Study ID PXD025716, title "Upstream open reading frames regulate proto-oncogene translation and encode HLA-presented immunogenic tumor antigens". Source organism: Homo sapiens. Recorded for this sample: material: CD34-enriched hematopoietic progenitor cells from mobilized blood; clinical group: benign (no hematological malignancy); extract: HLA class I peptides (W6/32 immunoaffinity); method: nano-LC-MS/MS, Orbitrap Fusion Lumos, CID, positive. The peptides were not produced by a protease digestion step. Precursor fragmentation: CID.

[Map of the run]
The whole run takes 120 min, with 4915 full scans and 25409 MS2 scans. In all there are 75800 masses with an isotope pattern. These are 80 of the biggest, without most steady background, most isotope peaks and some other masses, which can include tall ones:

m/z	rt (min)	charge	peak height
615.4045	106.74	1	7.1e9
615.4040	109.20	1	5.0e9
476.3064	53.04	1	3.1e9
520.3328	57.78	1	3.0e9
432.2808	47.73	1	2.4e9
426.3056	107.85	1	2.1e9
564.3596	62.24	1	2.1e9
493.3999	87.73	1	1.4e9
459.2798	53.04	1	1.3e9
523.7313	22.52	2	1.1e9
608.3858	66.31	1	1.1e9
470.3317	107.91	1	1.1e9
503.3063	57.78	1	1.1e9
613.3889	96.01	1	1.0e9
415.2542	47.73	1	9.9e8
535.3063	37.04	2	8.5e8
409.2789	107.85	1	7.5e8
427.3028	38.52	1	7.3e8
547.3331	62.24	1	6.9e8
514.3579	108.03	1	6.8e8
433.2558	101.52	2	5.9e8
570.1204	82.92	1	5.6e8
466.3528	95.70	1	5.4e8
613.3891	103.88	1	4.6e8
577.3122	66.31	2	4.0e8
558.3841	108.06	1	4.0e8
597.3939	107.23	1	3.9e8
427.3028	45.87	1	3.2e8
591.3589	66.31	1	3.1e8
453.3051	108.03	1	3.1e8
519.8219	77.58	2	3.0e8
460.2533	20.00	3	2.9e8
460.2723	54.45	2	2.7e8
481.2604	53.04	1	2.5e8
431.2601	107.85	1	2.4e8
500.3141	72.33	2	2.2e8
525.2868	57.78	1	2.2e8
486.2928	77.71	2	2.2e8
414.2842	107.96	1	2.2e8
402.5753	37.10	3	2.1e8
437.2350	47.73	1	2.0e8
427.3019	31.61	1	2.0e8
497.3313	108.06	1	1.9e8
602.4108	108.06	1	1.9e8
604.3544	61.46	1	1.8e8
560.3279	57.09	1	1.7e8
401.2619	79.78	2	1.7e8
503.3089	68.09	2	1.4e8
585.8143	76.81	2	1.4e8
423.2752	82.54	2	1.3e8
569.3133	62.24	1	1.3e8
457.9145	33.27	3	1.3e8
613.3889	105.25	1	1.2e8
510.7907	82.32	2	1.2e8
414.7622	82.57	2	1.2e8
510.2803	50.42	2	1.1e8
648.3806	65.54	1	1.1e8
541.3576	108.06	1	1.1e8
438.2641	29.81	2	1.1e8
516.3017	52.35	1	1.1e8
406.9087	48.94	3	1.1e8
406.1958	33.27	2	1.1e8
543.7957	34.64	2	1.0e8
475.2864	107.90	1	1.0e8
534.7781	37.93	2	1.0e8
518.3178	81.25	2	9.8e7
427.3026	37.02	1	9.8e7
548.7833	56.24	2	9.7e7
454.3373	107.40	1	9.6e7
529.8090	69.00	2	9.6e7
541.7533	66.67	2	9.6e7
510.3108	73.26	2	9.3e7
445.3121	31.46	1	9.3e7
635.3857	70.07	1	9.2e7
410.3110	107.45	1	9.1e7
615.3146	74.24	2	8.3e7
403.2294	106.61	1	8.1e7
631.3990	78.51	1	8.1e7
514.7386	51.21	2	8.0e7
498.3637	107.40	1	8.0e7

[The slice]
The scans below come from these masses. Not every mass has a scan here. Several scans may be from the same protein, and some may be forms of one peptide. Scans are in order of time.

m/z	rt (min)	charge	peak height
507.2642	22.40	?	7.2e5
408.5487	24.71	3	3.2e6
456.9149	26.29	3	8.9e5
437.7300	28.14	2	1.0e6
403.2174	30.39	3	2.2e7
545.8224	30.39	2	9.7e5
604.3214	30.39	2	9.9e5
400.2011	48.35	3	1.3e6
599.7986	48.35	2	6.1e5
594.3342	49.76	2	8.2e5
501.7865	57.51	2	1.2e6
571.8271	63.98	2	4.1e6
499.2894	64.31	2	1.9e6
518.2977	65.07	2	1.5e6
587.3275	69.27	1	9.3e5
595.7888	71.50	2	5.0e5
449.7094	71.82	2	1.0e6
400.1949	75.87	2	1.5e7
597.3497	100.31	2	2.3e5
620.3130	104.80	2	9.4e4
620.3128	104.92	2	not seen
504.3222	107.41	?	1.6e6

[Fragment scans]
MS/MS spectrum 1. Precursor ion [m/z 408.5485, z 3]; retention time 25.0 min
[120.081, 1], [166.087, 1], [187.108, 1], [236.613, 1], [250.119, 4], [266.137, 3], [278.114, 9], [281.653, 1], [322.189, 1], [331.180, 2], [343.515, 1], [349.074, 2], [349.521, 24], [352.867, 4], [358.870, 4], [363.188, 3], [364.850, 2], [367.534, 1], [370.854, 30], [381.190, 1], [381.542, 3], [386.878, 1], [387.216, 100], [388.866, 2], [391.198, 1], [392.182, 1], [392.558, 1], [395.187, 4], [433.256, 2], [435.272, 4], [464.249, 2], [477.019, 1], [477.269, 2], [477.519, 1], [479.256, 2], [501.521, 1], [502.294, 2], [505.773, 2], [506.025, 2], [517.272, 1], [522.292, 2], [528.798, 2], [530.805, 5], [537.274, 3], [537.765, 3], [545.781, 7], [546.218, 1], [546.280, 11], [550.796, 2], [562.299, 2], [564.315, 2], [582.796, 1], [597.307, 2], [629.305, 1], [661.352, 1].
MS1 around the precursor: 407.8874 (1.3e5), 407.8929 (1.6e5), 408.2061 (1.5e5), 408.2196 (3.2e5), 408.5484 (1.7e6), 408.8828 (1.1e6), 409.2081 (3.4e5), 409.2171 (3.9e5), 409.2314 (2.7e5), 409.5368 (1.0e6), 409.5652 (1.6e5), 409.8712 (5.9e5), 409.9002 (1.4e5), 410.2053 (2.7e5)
Annotated peaks: 435.272 = y3, 564.315 = y4, 395.187 = b6^2, 537.765 = b8-18^2, 387.216 = parent-64^3, 120.081 = immonium F
Match: RRM[+15.9949]AEEFRL - probable
Protein: DNA-directed RNA polymerase II subunit RPB1 (POLR2A, P24928)

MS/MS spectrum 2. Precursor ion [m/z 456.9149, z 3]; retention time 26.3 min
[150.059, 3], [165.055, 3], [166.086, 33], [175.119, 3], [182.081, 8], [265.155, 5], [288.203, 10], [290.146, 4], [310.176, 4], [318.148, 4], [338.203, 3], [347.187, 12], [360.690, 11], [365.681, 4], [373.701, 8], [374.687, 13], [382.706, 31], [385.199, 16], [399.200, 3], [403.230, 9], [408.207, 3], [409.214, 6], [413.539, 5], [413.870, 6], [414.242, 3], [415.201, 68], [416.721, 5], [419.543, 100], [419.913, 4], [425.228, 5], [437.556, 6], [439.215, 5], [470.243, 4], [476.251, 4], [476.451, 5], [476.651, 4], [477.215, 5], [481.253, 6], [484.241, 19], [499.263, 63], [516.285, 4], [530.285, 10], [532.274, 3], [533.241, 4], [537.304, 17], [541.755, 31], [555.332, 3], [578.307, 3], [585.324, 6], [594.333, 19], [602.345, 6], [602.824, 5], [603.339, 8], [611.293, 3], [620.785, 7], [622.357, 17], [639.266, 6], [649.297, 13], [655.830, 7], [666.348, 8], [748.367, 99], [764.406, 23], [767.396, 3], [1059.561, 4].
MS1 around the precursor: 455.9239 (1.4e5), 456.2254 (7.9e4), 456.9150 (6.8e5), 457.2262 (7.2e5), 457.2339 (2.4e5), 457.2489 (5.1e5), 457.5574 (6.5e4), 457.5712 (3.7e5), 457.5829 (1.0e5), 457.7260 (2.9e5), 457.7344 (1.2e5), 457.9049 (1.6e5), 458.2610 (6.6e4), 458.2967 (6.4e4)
Annotated peaks: 182.081 = y1, 310.176 = y2, 537.304 = y5, 666.348 = y6, 767.396 = y7, 602.345 = b5, 416.721 = b7^2, 1059.561 = b10, 530.285 = b10^2, 594.333 = b11^2, 585.324 = b5-17, 408.207 = b7-17^2
Match: KRMSVTEGGIKY - probable
Protein: DNA-directed RNA polymerase II subunit RPB1 (POLR2A, P24928)
Likely co-fragmented peptide: SGM[+15.9949]GKTAVF, charge 2, m/z 457.23; its peaks: 166.086 = y1, 265.155 = y2, 477.215 = b5, 622.357 = y6, 649.297 = b7, 748.367 = b8

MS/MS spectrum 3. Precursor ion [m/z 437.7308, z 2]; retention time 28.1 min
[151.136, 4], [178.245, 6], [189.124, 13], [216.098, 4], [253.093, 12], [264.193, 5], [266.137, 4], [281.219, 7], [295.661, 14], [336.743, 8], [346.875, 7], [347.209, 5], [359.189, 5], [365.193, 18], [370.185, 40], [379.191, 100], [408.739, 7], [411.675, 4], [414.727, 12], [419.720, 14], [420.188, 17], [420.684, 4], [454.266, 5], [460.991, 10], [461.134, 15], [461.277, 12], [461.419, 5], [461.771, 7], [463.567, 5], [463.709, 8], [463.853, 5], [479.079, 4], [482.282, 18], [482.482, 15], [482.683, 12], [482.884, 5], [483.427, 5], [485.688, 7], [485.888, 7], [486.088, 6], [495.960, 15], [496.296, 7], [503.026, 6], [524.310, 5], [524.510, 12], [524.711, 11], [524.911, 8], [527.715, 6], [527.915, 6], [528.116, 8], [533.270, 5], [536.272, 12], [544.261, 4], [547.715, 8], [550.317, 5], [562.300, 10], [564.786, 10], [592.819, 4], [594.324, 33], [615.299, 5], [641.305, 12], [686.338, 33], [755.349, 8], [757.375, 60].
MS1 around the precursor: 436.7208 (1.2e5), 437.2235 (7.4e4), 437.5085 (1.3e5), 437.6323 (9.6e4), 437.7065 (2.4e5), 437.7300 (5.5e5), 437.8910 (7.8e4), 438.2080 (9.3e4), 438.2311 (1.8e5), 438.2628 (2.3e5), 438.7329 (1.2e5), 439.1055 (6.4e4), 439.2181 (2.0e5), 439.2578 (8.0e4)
Annotated peaks: 189.124 = y2, 544.261 = b5, 615.299 = b6, 686.338 = b7, 757.375 = b8, 379.191 = b8^2, 370.185 = b8-18^2, 216.098 = internal GSA
Match: GRWGSAAAV - confident
Protein: Carnosine N-methyltransferase (CARNMT1, Q8N4J0)

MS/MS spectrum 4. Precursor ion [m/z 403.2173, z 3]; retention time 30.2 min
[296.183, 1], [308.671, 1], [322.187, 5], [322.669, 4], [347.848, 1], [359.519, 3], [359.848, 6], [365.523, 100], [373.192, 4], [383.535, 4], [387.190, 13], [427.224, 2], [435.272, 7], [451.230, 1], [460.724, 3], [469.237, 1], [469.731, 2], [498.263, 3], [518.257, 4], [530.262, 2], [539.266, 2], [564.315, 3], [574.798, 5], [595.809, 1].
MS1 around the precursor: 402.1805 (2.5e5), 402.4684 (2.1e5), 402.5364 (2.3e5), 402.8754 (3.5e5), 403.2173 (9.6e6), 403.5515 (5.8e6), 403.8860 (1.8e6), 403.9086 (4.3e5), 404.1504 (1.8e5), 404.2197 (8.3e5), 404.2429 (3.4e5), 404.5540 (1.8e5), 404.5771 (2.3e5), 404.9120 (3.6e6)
Compared with scan 1, this peptide measures about 15.99 Da lighter. Recurring here: scan 1's y3 and y4. Shifted by that mass, divided by the ion's charge: scan 1's b6^2 to 387.190.
Annotated peaks: 435.272 = y3, 564.315 = y4, 322.669 = b5^2, 387.190 = b6^2, 460.724 = b7^2, 296.183 = b2-17, 427.224 = b3-17, 498.263 = b4-17, 530.262 = b8-17^2
Match: RRMAEEFRL - probable
Protein: DNA-directed RNA polymerase II subunit RPB1 (POLR2A, P24928)

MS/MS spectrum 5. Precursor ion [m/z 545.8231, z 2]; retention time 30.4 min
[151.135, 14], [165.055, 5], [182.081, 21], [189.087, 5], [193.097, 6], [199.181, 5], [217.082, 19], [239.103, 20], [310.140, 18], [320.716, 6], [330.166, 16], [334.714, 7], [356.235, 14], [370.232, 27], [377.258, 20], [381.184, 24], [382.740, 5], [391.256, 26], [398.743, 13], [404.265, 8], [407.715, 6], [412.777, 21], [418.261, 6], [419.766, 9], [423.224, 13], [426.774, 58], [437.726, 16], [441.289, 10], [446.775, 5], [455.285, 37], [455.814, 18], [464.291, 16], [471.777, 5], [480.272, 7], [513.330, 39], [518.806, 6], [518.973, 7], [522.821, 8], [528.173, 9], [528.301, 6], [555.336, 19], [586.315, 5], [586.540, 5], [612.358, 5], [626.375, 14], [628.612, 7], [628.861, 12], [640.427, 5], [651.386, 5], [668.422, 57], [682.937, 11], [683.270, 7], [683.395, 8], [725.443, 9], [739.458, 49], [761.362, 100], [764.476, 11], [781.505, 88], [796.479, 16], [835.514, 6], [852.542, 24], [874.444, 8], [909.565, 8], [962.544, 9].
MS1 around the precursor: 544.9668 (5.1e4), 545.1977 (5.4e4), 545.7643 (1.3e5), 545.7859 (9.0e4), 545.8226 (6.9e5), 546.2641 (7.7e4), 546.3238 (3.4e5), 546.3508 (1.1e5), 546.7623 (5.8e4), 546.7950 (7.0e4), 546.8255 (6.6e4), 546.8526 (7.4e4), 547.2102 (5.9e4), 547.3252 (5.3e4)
Annotated peaks: 182.081 = y1, 239.103 = y2, 310.140 = y3, 423.224 = y4, 962.544 = y9, 555.336 = b5, 668.422 = b6, 334.714 = b6^2, 781.505 = b7, 391.256 = b7^2, 852.542 = b8, 426.774 = b8^2, 909.565 = b9, 455.285 = b9^2, 764.476 = b7-17, 382.740 = b7-17^2, 835.514 = b8-17, 418.261 = b8-17^2, 446.775 = b9-17^2, 640.427 = a6
Match: KRNGVIIAGY - confident
Protein: Cleavage and polyadenylation specificity factor subunit 3 (CPSF3, Q9UKF6)

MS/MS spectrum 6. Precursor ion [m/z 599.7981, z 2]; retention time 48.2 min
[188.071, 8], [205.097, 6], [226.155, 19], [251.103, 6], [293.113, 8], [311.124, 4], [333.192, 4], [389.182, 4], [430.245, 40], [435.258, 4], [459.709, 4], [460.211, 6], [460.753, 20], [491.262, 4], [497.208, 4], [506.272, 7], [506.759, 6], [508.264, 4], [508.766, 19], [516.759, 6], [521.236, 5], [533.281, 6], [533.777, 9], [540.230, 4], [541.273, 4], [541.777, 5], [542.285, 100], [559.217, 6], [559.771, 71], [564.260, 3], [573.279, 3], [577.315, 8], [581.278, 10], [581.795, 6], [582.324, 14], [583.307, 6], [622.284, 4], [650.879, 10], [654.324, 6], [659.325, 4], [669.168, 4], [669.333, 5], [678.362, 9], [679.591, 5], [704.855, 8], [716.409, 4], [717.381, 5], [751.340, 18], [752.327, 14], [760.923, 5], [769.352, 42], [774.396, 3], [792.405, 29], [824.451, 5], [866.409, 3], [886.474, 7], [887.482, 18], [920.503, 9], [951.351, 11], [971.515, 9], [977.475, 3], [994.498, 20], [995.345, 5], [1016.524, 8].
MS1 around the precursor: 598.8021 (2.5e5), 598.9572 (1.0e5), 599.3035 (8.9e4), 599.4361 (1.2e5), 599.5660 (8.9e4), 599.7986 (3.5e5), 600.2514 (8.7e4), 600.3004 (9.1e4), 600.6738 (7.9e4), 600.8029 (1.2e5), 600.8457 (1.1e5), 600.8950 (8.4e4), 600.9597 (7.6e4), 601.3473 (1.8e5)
Annotated peaks: 205.097 = y1, 333.192 = y2, 430.245 = y3, 577.315 = y4, 678.362 = y5, 792.405 = y6, 920.503 = y7, 460.753 = y7^2, 542.285 = y8^2, 521.236 = b4, 622.284 = b5, 769.352 = b6, 866.409 = b7, 994.498 = b8, 774.396 = y6-18, 533.281 = y8-18^2, 533.777 = y8-17^2, 389.182 = b3-18, 751.340 = b6-18, 752.327 = b6-17, 977.475 = b8-17, 251.103 = a2, 226.155 = internal PK, 491.262 = internal KNTF
Match: DYKNTFPKW - confident
Protein: Cyclin-dependent kinase 1 (CDK1, P06493)

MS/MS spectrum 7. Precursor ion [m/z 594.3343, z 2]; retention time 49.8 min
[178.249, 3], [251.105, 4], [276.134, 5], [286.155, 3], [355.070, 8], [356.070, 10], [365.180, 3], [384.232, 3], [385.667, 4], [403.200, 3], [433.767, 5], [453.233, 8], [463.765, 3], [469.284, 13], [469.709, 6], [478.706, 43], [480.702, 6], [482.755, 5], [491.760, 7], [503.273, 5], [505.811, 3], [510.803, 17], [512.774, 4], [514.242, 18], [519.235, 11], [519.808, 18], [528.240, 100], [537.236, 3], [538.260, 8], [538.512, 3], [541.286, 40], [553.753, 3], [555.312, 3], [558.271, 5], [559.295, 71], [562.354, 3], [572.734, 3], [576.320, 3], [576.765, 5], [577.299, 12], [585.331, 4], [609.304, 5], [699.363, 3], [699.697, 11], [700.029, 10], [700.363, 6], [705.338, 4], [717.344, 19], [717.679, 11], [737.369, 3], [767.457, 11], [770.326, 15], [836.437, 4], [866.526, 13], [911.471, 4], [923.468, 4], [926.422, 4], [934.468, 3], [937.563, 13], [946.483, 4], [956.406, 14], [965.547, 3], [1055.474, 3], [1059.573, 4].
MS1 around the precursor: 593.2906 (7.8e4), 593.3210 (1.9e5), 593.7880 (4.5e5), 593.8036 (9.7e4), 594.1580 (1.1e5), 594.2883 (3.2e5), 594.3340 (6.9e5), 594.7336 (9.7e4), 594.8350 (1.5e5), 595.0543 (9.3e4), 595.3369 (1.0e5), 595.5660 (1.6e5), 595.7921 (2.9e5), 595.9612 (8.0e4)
Annotated peaks: 251.105 = y2, 558.271 = y5, 705.338 = y6, 946.483 = y8, 1059.573 = y9, 767.457 = b6, 384.232 = b6^2, 866.526 = b7, 433.767 = b7^2, 937.563 = b8, 469.284 = b8^2, 519.808 = b9^2, 403.200 = y4-18, 510.803 = b9-18^2, 585.331 = parent-18^2
Match: KLLQFHVATM - confident
Protein: DNA-directed RNA polymerase II subunit RPB1 (POLR2A, P24928)

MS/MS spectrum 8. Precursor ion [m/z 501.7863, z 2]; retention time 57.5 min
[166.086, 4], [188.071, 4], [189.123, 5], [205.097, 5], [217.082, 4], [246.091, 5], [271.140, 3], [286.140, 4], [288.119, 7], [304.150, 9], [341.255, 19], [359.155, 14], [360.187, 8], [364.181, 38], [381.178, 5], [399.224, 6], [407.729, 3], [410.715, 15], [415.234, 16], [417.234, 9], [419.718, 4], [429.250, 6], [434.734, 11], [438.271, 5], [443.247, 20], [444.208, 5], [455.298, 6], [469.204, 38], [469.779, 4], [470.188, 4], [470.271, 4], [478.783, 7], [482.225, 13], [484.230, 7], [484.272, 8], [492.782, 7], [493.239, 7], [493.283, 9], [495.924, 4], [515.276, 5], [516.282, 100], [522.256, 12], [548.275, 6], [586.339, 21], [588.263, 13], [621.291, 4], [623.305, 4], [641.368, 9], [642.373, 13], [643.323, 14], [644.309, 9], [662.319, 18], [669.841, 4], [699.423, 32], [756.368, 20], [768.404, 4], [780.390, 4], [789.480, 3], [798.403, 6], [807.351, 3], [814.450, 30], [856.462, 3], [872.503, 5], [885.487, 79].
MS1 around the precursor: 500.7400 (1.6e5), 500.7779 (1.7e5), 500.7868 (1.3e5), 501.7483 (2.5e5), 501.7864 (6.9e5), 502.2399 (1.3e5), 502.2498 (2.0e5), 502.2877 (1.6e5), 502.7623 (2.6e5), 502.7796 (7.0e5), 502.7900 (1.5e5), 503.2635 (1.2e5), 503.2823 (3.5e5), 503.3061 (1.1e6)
Annotated peaks: 189.123 = y2, 304.150 = y3, 417.234 = y4, 548.275 = y5, 662.319 = y6, 341.255 = b3, 455.298 = b4, 586.339 = b5, 699.423 = b6, 814.450 = b7, 407.729 = b7^2, 885.487 = b8, 443.247 = b8^2, 286.140 = y3-18, 399.224 = y4-18, 644.309 = y6-18, 856.462 = y8-18, 438.271 = b4-17, 434.734 = b8-17^2, 492.782 = parent-18^2
Match: KLVNMLDAV - confident
Protein: Caveolae-associated protein 2 (CAVIN2, O95810)

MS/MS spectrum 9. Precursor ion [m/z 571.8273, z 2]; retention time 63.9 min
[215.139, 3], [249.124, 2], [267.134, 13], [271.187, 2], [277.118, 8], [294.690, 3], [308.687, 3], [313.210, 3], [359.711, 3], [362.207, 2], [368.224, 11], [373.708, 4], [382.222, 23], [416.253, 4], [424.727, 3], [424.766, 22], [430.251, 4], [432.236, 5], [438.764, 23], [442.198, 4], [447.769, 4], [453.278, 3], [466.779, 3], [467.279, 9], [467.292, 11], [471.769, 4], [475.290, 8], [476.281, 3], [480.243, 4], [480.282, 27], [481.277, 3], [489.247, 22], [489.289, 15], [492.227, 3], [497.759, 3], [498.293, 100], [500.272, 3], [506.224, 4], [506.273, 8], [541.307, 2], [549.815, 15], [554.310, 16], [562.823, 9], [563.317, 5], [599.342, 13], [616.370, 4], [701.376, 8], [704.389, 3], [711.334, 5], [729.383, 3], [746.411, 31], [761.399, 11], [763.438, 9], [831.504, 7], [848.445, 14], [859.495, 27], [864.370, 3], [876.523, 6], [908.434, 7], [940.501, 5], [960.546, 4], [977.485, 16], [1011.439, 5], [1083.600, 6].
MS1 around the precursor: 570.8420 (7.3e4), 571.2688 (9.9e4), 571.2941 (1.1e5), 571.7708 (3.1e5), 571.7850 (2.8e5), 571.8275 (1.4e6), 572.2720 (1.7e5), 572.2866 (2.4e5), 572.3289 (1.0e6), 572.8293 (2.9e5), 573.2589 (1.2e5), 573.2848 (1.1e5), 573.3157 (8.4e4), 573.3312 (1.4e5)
Annotated peaks: 267.134 = y2, 313.210 = b2, 616.370 = b5, 308.687 = b5^2, 763.438 = b6, 382.222 = b6^2, 876.523 = b7, 438.764 = b7^2, 489.289 = b8^2, 249.124 = y2-18, 362.207 = y3-18, 500.272 = b4-17, 599.342 = b5-17, 746.411 = b6-17, 373.708 = b6-17^2, 859.495 = b7-17, 430.251 = b7-17^2, 960.546 = b8-17, 480.282 = b8-18^2, 562.823 = parent-18^2, 563.317 = parent-17^2
Match: RRGFVFITF - confident
Protein: Heterogeneous nuclear ribonucleoprotein A/B (HNRNPAB, Q99729)

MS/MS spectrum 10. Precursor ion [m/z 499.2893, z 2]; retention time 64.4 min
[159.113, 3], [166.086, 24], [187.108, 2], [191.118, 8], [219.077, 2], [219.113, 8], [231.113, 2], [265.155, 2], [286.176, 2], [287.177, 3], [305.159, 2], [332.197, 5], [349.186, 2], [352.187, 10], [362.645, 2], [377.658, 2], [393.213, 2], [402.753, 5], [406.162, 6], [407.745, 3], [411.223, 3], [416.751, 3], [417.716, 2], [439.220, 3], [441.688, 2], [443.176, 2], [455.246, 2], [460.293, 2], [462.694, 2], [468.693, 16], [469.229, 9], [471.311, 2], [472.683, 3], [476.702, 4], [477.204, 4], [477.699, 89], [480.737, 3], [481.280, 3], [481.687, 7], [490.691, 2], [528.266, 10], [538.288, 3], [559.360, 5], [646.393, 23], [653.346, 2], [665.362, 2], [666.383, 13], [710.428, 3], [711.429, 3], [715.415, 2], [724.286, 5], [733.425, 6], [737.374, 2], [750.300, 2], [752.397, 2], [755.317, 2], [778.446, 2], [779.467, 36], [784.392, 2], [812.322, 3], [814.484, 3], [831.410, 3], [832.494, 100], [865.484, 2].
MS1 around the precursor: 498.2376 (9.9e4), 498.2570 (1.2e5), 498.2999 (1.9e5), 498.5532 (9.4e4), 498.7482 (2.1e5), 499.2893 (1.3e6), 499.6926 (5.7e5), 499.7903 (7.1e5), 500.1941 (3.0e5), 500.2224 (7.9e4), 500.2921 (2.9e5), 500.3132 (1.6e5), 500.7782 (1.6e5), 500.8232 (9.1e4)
Annotated peaks: 166.086 = y1, 265.155 = y2, 352.187 = y3, 439.220 = y4, 538.288 = y5, 666.383 = y6, 779.467 = y7, 219.113 = b2, 332.197 = b3, 460.293 = b4, 559.360 = b5, 646.393 = b6, 733.425 = b7, 832.494 = b8, 416.751 = b8^2, 715.415 = b7-18, 814.484 = b8-18, 407.745 = b8-18^2, 191.118 = a2, 159.113 = internal VS-28, 187.108 = internal VS
Match: AFLKVSSVF - confident
Protein: Ran GTPase-activating protein 1 (RANGAP1, P46060)

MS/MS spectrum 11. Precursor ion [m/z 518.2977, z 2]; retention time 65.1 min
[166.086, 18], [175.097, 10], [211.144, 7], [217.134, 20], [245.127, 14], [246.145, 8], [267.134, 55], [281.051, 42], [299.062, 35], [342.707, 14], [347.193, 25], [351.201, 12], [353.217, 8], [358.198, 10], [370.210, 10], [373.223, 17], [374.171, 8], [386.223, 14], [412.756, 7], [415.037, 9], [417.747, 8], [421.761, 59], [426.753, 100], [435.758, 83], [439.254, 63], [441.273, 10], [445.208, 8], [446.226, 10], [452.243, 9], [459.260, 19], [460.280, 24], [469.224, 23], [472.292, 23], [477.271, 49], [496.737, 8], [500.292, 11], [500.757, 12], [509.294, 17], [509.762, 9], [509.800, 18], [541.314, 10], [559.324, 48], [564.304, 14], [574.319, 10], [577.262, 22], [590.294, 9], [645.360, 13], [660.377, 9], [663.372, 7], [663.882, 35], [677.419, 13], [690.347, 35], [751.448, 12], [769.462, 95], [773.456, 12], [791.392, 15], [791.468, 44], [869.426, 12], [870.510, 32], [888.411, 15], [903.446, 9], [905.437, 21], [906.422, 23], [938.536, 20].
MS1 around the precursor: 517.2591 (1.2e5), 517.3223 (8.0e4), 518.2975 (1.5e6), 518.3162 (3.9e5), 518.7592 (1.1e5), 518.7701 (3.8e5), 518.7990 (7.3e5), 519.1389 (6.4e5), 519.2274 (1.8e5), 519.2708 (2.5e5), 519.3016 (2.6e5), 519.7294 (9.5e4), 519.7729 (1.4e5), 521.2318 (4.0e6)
Annotated peaks: 166.086 = y1, 267.134 = y2, 477.271 = y4, 564.304 = y5, 663.372 = y6, 791.468 = y7, 938.536 = y8, 245.127 = b2, 373.223 = b3, 472.292 = b4, 559.324 = b5, 769.462 = b7, 870.510 = b8, 435.758 = b8^2, 459.260 = y4-18, 645.360 = y6-18, 773.456 = y7-18, 541.314 = b5-18, 751.448 = b7-18, 426.753 = b8-18^2, 217.134 = a2, 509.294 = parent-18^2, 211.144 = internal PL, 509.800 = parent-18^2+i
Match: PFKVSPLTF - confident
Protein: Caveolae-associated protein 2 (CAVIN2, O95810)

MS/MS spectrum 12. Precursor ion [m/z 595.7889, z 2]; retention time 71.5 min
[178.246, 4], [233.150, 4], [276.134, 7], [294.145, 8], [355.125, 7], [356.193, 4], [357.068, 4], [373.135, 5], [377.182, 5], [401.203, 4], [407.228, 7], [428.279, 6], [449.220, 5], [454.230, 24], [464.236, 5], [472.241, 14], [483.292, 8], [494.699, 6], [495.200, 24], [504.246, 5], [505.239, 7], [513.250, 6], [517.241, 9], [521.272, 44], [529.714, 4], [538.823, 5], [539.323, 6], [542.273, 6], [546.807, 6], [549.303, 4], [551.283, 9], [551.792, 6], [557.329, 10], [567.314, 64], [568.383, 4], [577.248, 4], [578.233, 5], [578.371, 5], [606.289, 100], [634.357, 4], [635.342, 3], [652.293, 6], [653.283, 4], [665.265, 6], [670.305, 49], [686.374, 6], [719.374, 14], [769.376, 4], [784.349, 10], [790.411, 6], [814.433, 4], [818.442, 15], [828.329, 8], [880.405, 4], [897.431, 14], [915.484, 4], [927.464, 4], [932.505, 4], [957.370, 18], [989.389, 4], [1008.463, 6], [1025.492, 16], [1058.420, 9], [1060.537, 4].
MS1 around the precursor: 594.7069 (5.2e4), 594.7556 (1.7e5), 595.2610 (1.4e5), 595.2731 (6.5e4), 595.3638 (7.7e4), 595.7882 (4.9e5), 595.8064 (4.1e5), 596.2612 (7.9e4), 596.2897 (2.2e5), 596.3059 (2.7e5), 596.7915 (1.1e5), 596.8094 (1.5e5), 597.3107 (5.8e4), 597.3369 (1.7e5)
Annotated peaks: 294.145 = y2, 407.228 = y3, 521.272 = y4, 634.357 = y5, 818.442 = y7, 373.135 = b3, 670.305 = b6, 784.349 = b7, 897.431 = b8, 1025.492 = b9, 276.134 = y2-18, 504.246 = y4-17, 355.125 = b3-18, 652.293 = b6-18, 653.283 = b6-17, 880.405 = b8-17, 1008.463 = b9-17, 356.193 = internal NIQ
Match: EENPSLNIQF - confident
Protein: AP-3 complex subunit mu-1 (AP3M1, Q9Y2T2)

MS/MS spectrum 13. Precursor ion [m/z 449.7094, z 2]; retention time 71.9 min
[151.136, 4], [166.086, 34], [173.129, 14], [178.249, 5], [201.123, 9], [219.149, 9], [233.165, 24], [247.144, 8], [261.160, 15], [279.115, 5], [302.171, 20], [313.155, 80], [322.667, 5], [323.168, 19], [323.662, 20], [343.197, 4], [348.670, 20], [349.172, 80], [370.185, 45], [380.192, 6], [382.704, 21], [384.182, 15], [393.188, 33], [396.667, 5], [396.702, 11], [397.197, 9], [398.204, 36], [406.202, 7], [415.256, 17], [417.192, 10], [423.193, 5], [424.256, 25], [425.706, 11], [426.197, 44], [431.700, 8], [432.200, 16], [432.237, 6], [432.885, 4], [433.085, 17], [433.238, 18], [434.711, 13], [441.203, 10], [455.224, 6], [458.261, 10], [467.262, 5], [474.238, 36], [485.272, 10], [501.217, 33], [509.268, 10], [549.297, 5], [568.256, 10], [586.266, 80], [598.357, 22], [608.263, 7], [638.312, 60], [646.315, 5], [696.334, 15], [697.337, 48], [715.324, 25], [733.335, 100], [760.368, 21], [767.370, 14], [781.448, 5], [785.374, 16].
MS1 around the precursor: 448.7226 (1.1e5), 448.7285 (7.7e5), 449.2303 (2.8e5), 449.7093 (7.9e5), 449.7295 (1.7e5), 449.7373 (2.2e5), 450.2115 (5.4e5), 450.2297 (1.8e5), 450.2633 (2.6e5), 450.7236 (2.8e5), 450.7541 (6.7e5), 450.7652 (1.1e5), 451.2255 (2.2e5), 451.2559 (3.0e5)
Annotated peaks: 166.086 = y1, 313.155 = y2, 501.217 = y4, 398.204 = b5, 455.224 = b6, 586.266 = b7, 733.335 = b8, 380.192 = b5-18, 568.256 = b7-18, 715.324 = b8-18
Match: AAGPTGMFF - confident
Protein: DNA-directed RNA polymerase II subunit RPB1 (POLR2A, P24928)

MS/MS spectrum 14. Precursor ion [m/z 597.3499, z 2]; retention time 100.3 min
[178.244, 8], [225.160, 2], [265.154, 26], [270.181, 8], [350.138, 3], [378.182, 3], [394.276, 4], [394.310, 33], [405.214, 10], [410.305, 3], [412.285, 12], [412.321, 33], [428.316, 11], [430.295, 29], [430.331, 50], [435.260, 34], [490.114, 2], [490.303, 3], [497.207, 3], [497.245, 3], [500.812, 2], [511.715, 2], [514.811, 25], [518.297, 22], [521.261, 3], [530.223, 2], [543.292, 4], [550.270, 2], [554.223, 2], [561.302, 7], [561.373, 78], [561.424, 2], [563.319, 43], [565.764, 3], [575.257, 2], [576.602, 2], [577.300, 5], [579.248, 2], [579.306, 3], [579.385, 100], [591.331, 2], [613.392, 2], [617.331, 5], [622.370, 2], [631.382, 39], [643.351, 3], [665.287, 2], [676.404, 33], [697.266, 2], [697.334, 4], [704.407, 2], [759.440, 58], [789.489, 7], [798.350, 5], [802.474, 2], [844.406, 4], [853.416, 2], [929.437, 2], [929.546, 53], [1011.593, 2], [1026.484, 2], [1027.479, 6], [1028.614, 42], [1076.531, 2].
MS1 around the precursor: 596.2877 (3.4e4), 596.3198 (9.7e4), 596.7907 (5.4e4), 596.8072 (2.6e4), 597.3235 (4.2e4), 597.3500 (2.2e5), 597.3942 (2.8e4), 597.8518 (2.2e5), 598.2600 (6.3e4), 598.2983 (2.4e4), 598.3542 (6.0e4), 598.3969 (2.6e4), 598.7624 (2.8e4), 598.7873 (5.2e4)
Annotated peaks: 265.154 = y2, 435.260 = y4, 563.319 = y5, 676.404 = y6, 789.489 = y7, 405.214 = b3, 518.297 = b4, 631.382 = b5, 759.440 = b6, 929.546 = b8, 1028.614 = b9, 1011.593 = b9-17, 490.303 = a4, 270.181 = internal GIV
Match: LYQILQGIVF - confident
Protein: Cyclin-dependent kinase 1 (CDK1, P06493)

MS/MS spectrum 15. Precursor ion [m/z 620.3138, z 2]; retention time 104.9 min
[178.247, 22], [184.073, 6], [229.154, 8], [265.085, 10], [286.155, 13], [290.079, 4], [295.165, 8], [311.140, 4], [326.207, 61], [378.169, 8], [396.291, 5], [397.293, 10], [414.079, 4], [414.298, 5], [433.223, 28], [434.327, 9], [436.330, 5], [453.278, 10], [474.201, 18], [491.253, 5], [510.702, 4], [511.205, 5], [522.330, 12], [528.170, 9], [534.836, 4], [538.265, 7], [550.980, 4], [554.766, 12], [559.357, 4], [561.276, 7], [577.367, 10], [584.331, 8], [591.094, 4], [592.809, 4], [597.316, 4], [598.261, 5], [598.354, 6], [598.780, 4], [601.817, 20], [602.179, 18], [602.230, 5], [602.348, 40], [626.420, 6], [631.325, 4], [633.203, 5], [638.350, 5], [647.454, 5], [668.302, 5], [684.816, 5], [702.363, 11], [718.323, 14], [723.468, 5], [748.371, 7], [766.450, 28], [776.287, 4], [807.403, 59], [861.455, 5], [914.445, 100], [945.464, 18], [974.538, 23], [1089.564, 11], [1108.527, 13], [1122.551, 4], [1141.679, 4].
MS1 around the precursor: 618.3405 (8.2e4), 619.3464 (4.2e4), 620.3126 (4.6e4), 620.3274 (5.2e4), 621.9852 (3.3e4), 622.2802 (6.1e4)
Annotated peaks: 295.165 = y2, 538.265 = y4, 807.403 = y7, 286.155 = b2, 433.223 = b3, 631.325 = b5, 702.363 = b6, 945.464 = b8, 1108.527 = b9, 1122.551 = y9-18
Match: VWFPTAGWYL - confident
Protein: Caspase recruitment domain-containing protein 8 (CARD8, Q9Y2G2)

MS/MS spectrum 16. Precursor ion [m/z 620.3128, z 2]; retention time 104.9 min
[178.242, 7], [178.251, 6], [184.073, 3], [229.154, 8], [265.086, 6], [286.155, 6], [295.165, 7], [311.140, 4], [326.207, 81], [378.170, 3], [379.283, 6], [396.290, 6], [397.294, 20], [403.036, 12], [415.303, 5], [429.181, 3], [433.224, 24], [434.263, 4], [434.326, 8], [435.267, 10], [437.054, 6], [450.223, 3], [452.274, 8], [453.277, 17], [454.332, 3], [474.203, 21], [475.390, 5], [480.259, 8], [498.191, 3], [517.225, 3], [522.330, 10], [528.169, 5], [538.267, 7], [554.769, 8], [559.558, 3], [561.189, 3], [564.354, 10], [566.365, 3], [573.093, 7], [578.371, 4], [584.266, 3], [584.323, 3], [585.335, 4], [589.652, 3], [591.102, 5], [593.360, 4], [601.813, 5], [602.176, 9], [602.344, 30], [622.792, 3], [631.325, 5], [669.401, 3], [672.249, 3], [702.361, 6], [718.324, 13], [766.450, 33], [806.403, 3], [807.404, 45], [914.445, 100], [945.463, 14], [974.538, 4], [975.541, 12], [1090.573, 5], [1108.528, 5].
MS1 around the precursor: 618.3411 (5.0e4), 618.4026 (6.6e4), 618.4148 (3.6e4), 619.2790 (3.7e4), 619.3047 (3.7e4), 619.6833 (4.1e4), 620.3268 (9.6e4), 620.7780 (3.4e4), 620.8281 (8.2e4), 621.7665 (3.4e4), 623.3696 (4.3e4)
The same precursor as scan 15 and at about the same time. The peaks in common include scan 15's b3, b5, b6, b8, b9, y2, y4 and y7.
Annotated peaks: 295.165 = y2, 538.267 = y4, 807.404 = y7, 286.155 = b2, 433.224 = b3, 631.325 = b5, 702.361 = b6, 945.463 = b8, 1108.528 = b9
Match: VWFPTAGWYL - confident
Protein: Caspase recruitment domain-containing protein 8 (CARD8, Q9Y2G2)

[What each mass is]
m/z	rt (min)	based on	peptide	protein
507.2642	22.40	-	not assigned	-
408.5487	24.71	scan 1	RRM[+15.9949]AEEFRL	POLR2A
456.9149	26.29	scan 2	KRMSVTEGGIKY	POLR2A
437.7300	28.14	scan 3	GRWGSAAAV	CARNMT1
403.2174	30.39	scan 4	RRMAEEFRL	POLR2A
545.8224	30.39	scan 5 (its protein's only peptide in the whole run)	KRNGVIIAGY	CPSF3 (rests on one peptide)
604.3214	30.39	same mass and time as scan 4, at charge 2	RRMAEEFRL	POLR2A
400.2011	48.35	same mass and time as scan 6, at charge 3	DYKNTFPKW	CDK1
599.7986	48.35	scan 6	DYKNTFPKW	CDK1
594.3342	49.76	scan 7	KLLQFHVATM	POLR2A
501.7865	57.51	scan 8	KLVNMLDAV	CAVIN2
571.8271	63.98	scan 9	RRGFVFITF	HNRNPAB
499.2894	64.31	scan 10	AFLKVSSVF	RANGAP1
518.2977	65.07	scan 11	PFKVSPLTF	CAVIN2
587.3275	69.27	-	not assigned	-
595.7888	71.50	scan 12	EENPSLNIQF	AP3M1
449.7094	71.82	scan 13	AAGPTGMFF	POLR2A
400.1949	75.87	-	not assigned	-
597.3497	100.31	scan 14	LYQILQGIVF	CDK1
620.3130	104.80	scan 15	VWFPTAGWYL	CARD8
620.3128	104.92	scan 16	VWFPTAGWYL	CARD8
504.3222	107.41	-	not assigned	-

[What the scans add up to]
- Scans 1, 2, 4, 7 and 13: 4 peptides of DNA-directed RNA polymerase II subunit RPB1 (POLR2A, P24928). These scans cover residues 32-43, 308-317, 1052-1060 and 1495-1503 of its 1970 residues.
- Scans 6 and 14: 2 peptides of Cyclin-dependent kinase 1 (CDK1, P06493). These scans cover residues 109-118 and 236-244 of its 297 residues.
- Scans 8 and 11: 2 peptides of Caveolae-associated protein 2 (CAVIN2, O95810). These scans cover residues 64-72 and 289-297 of its 425 residues.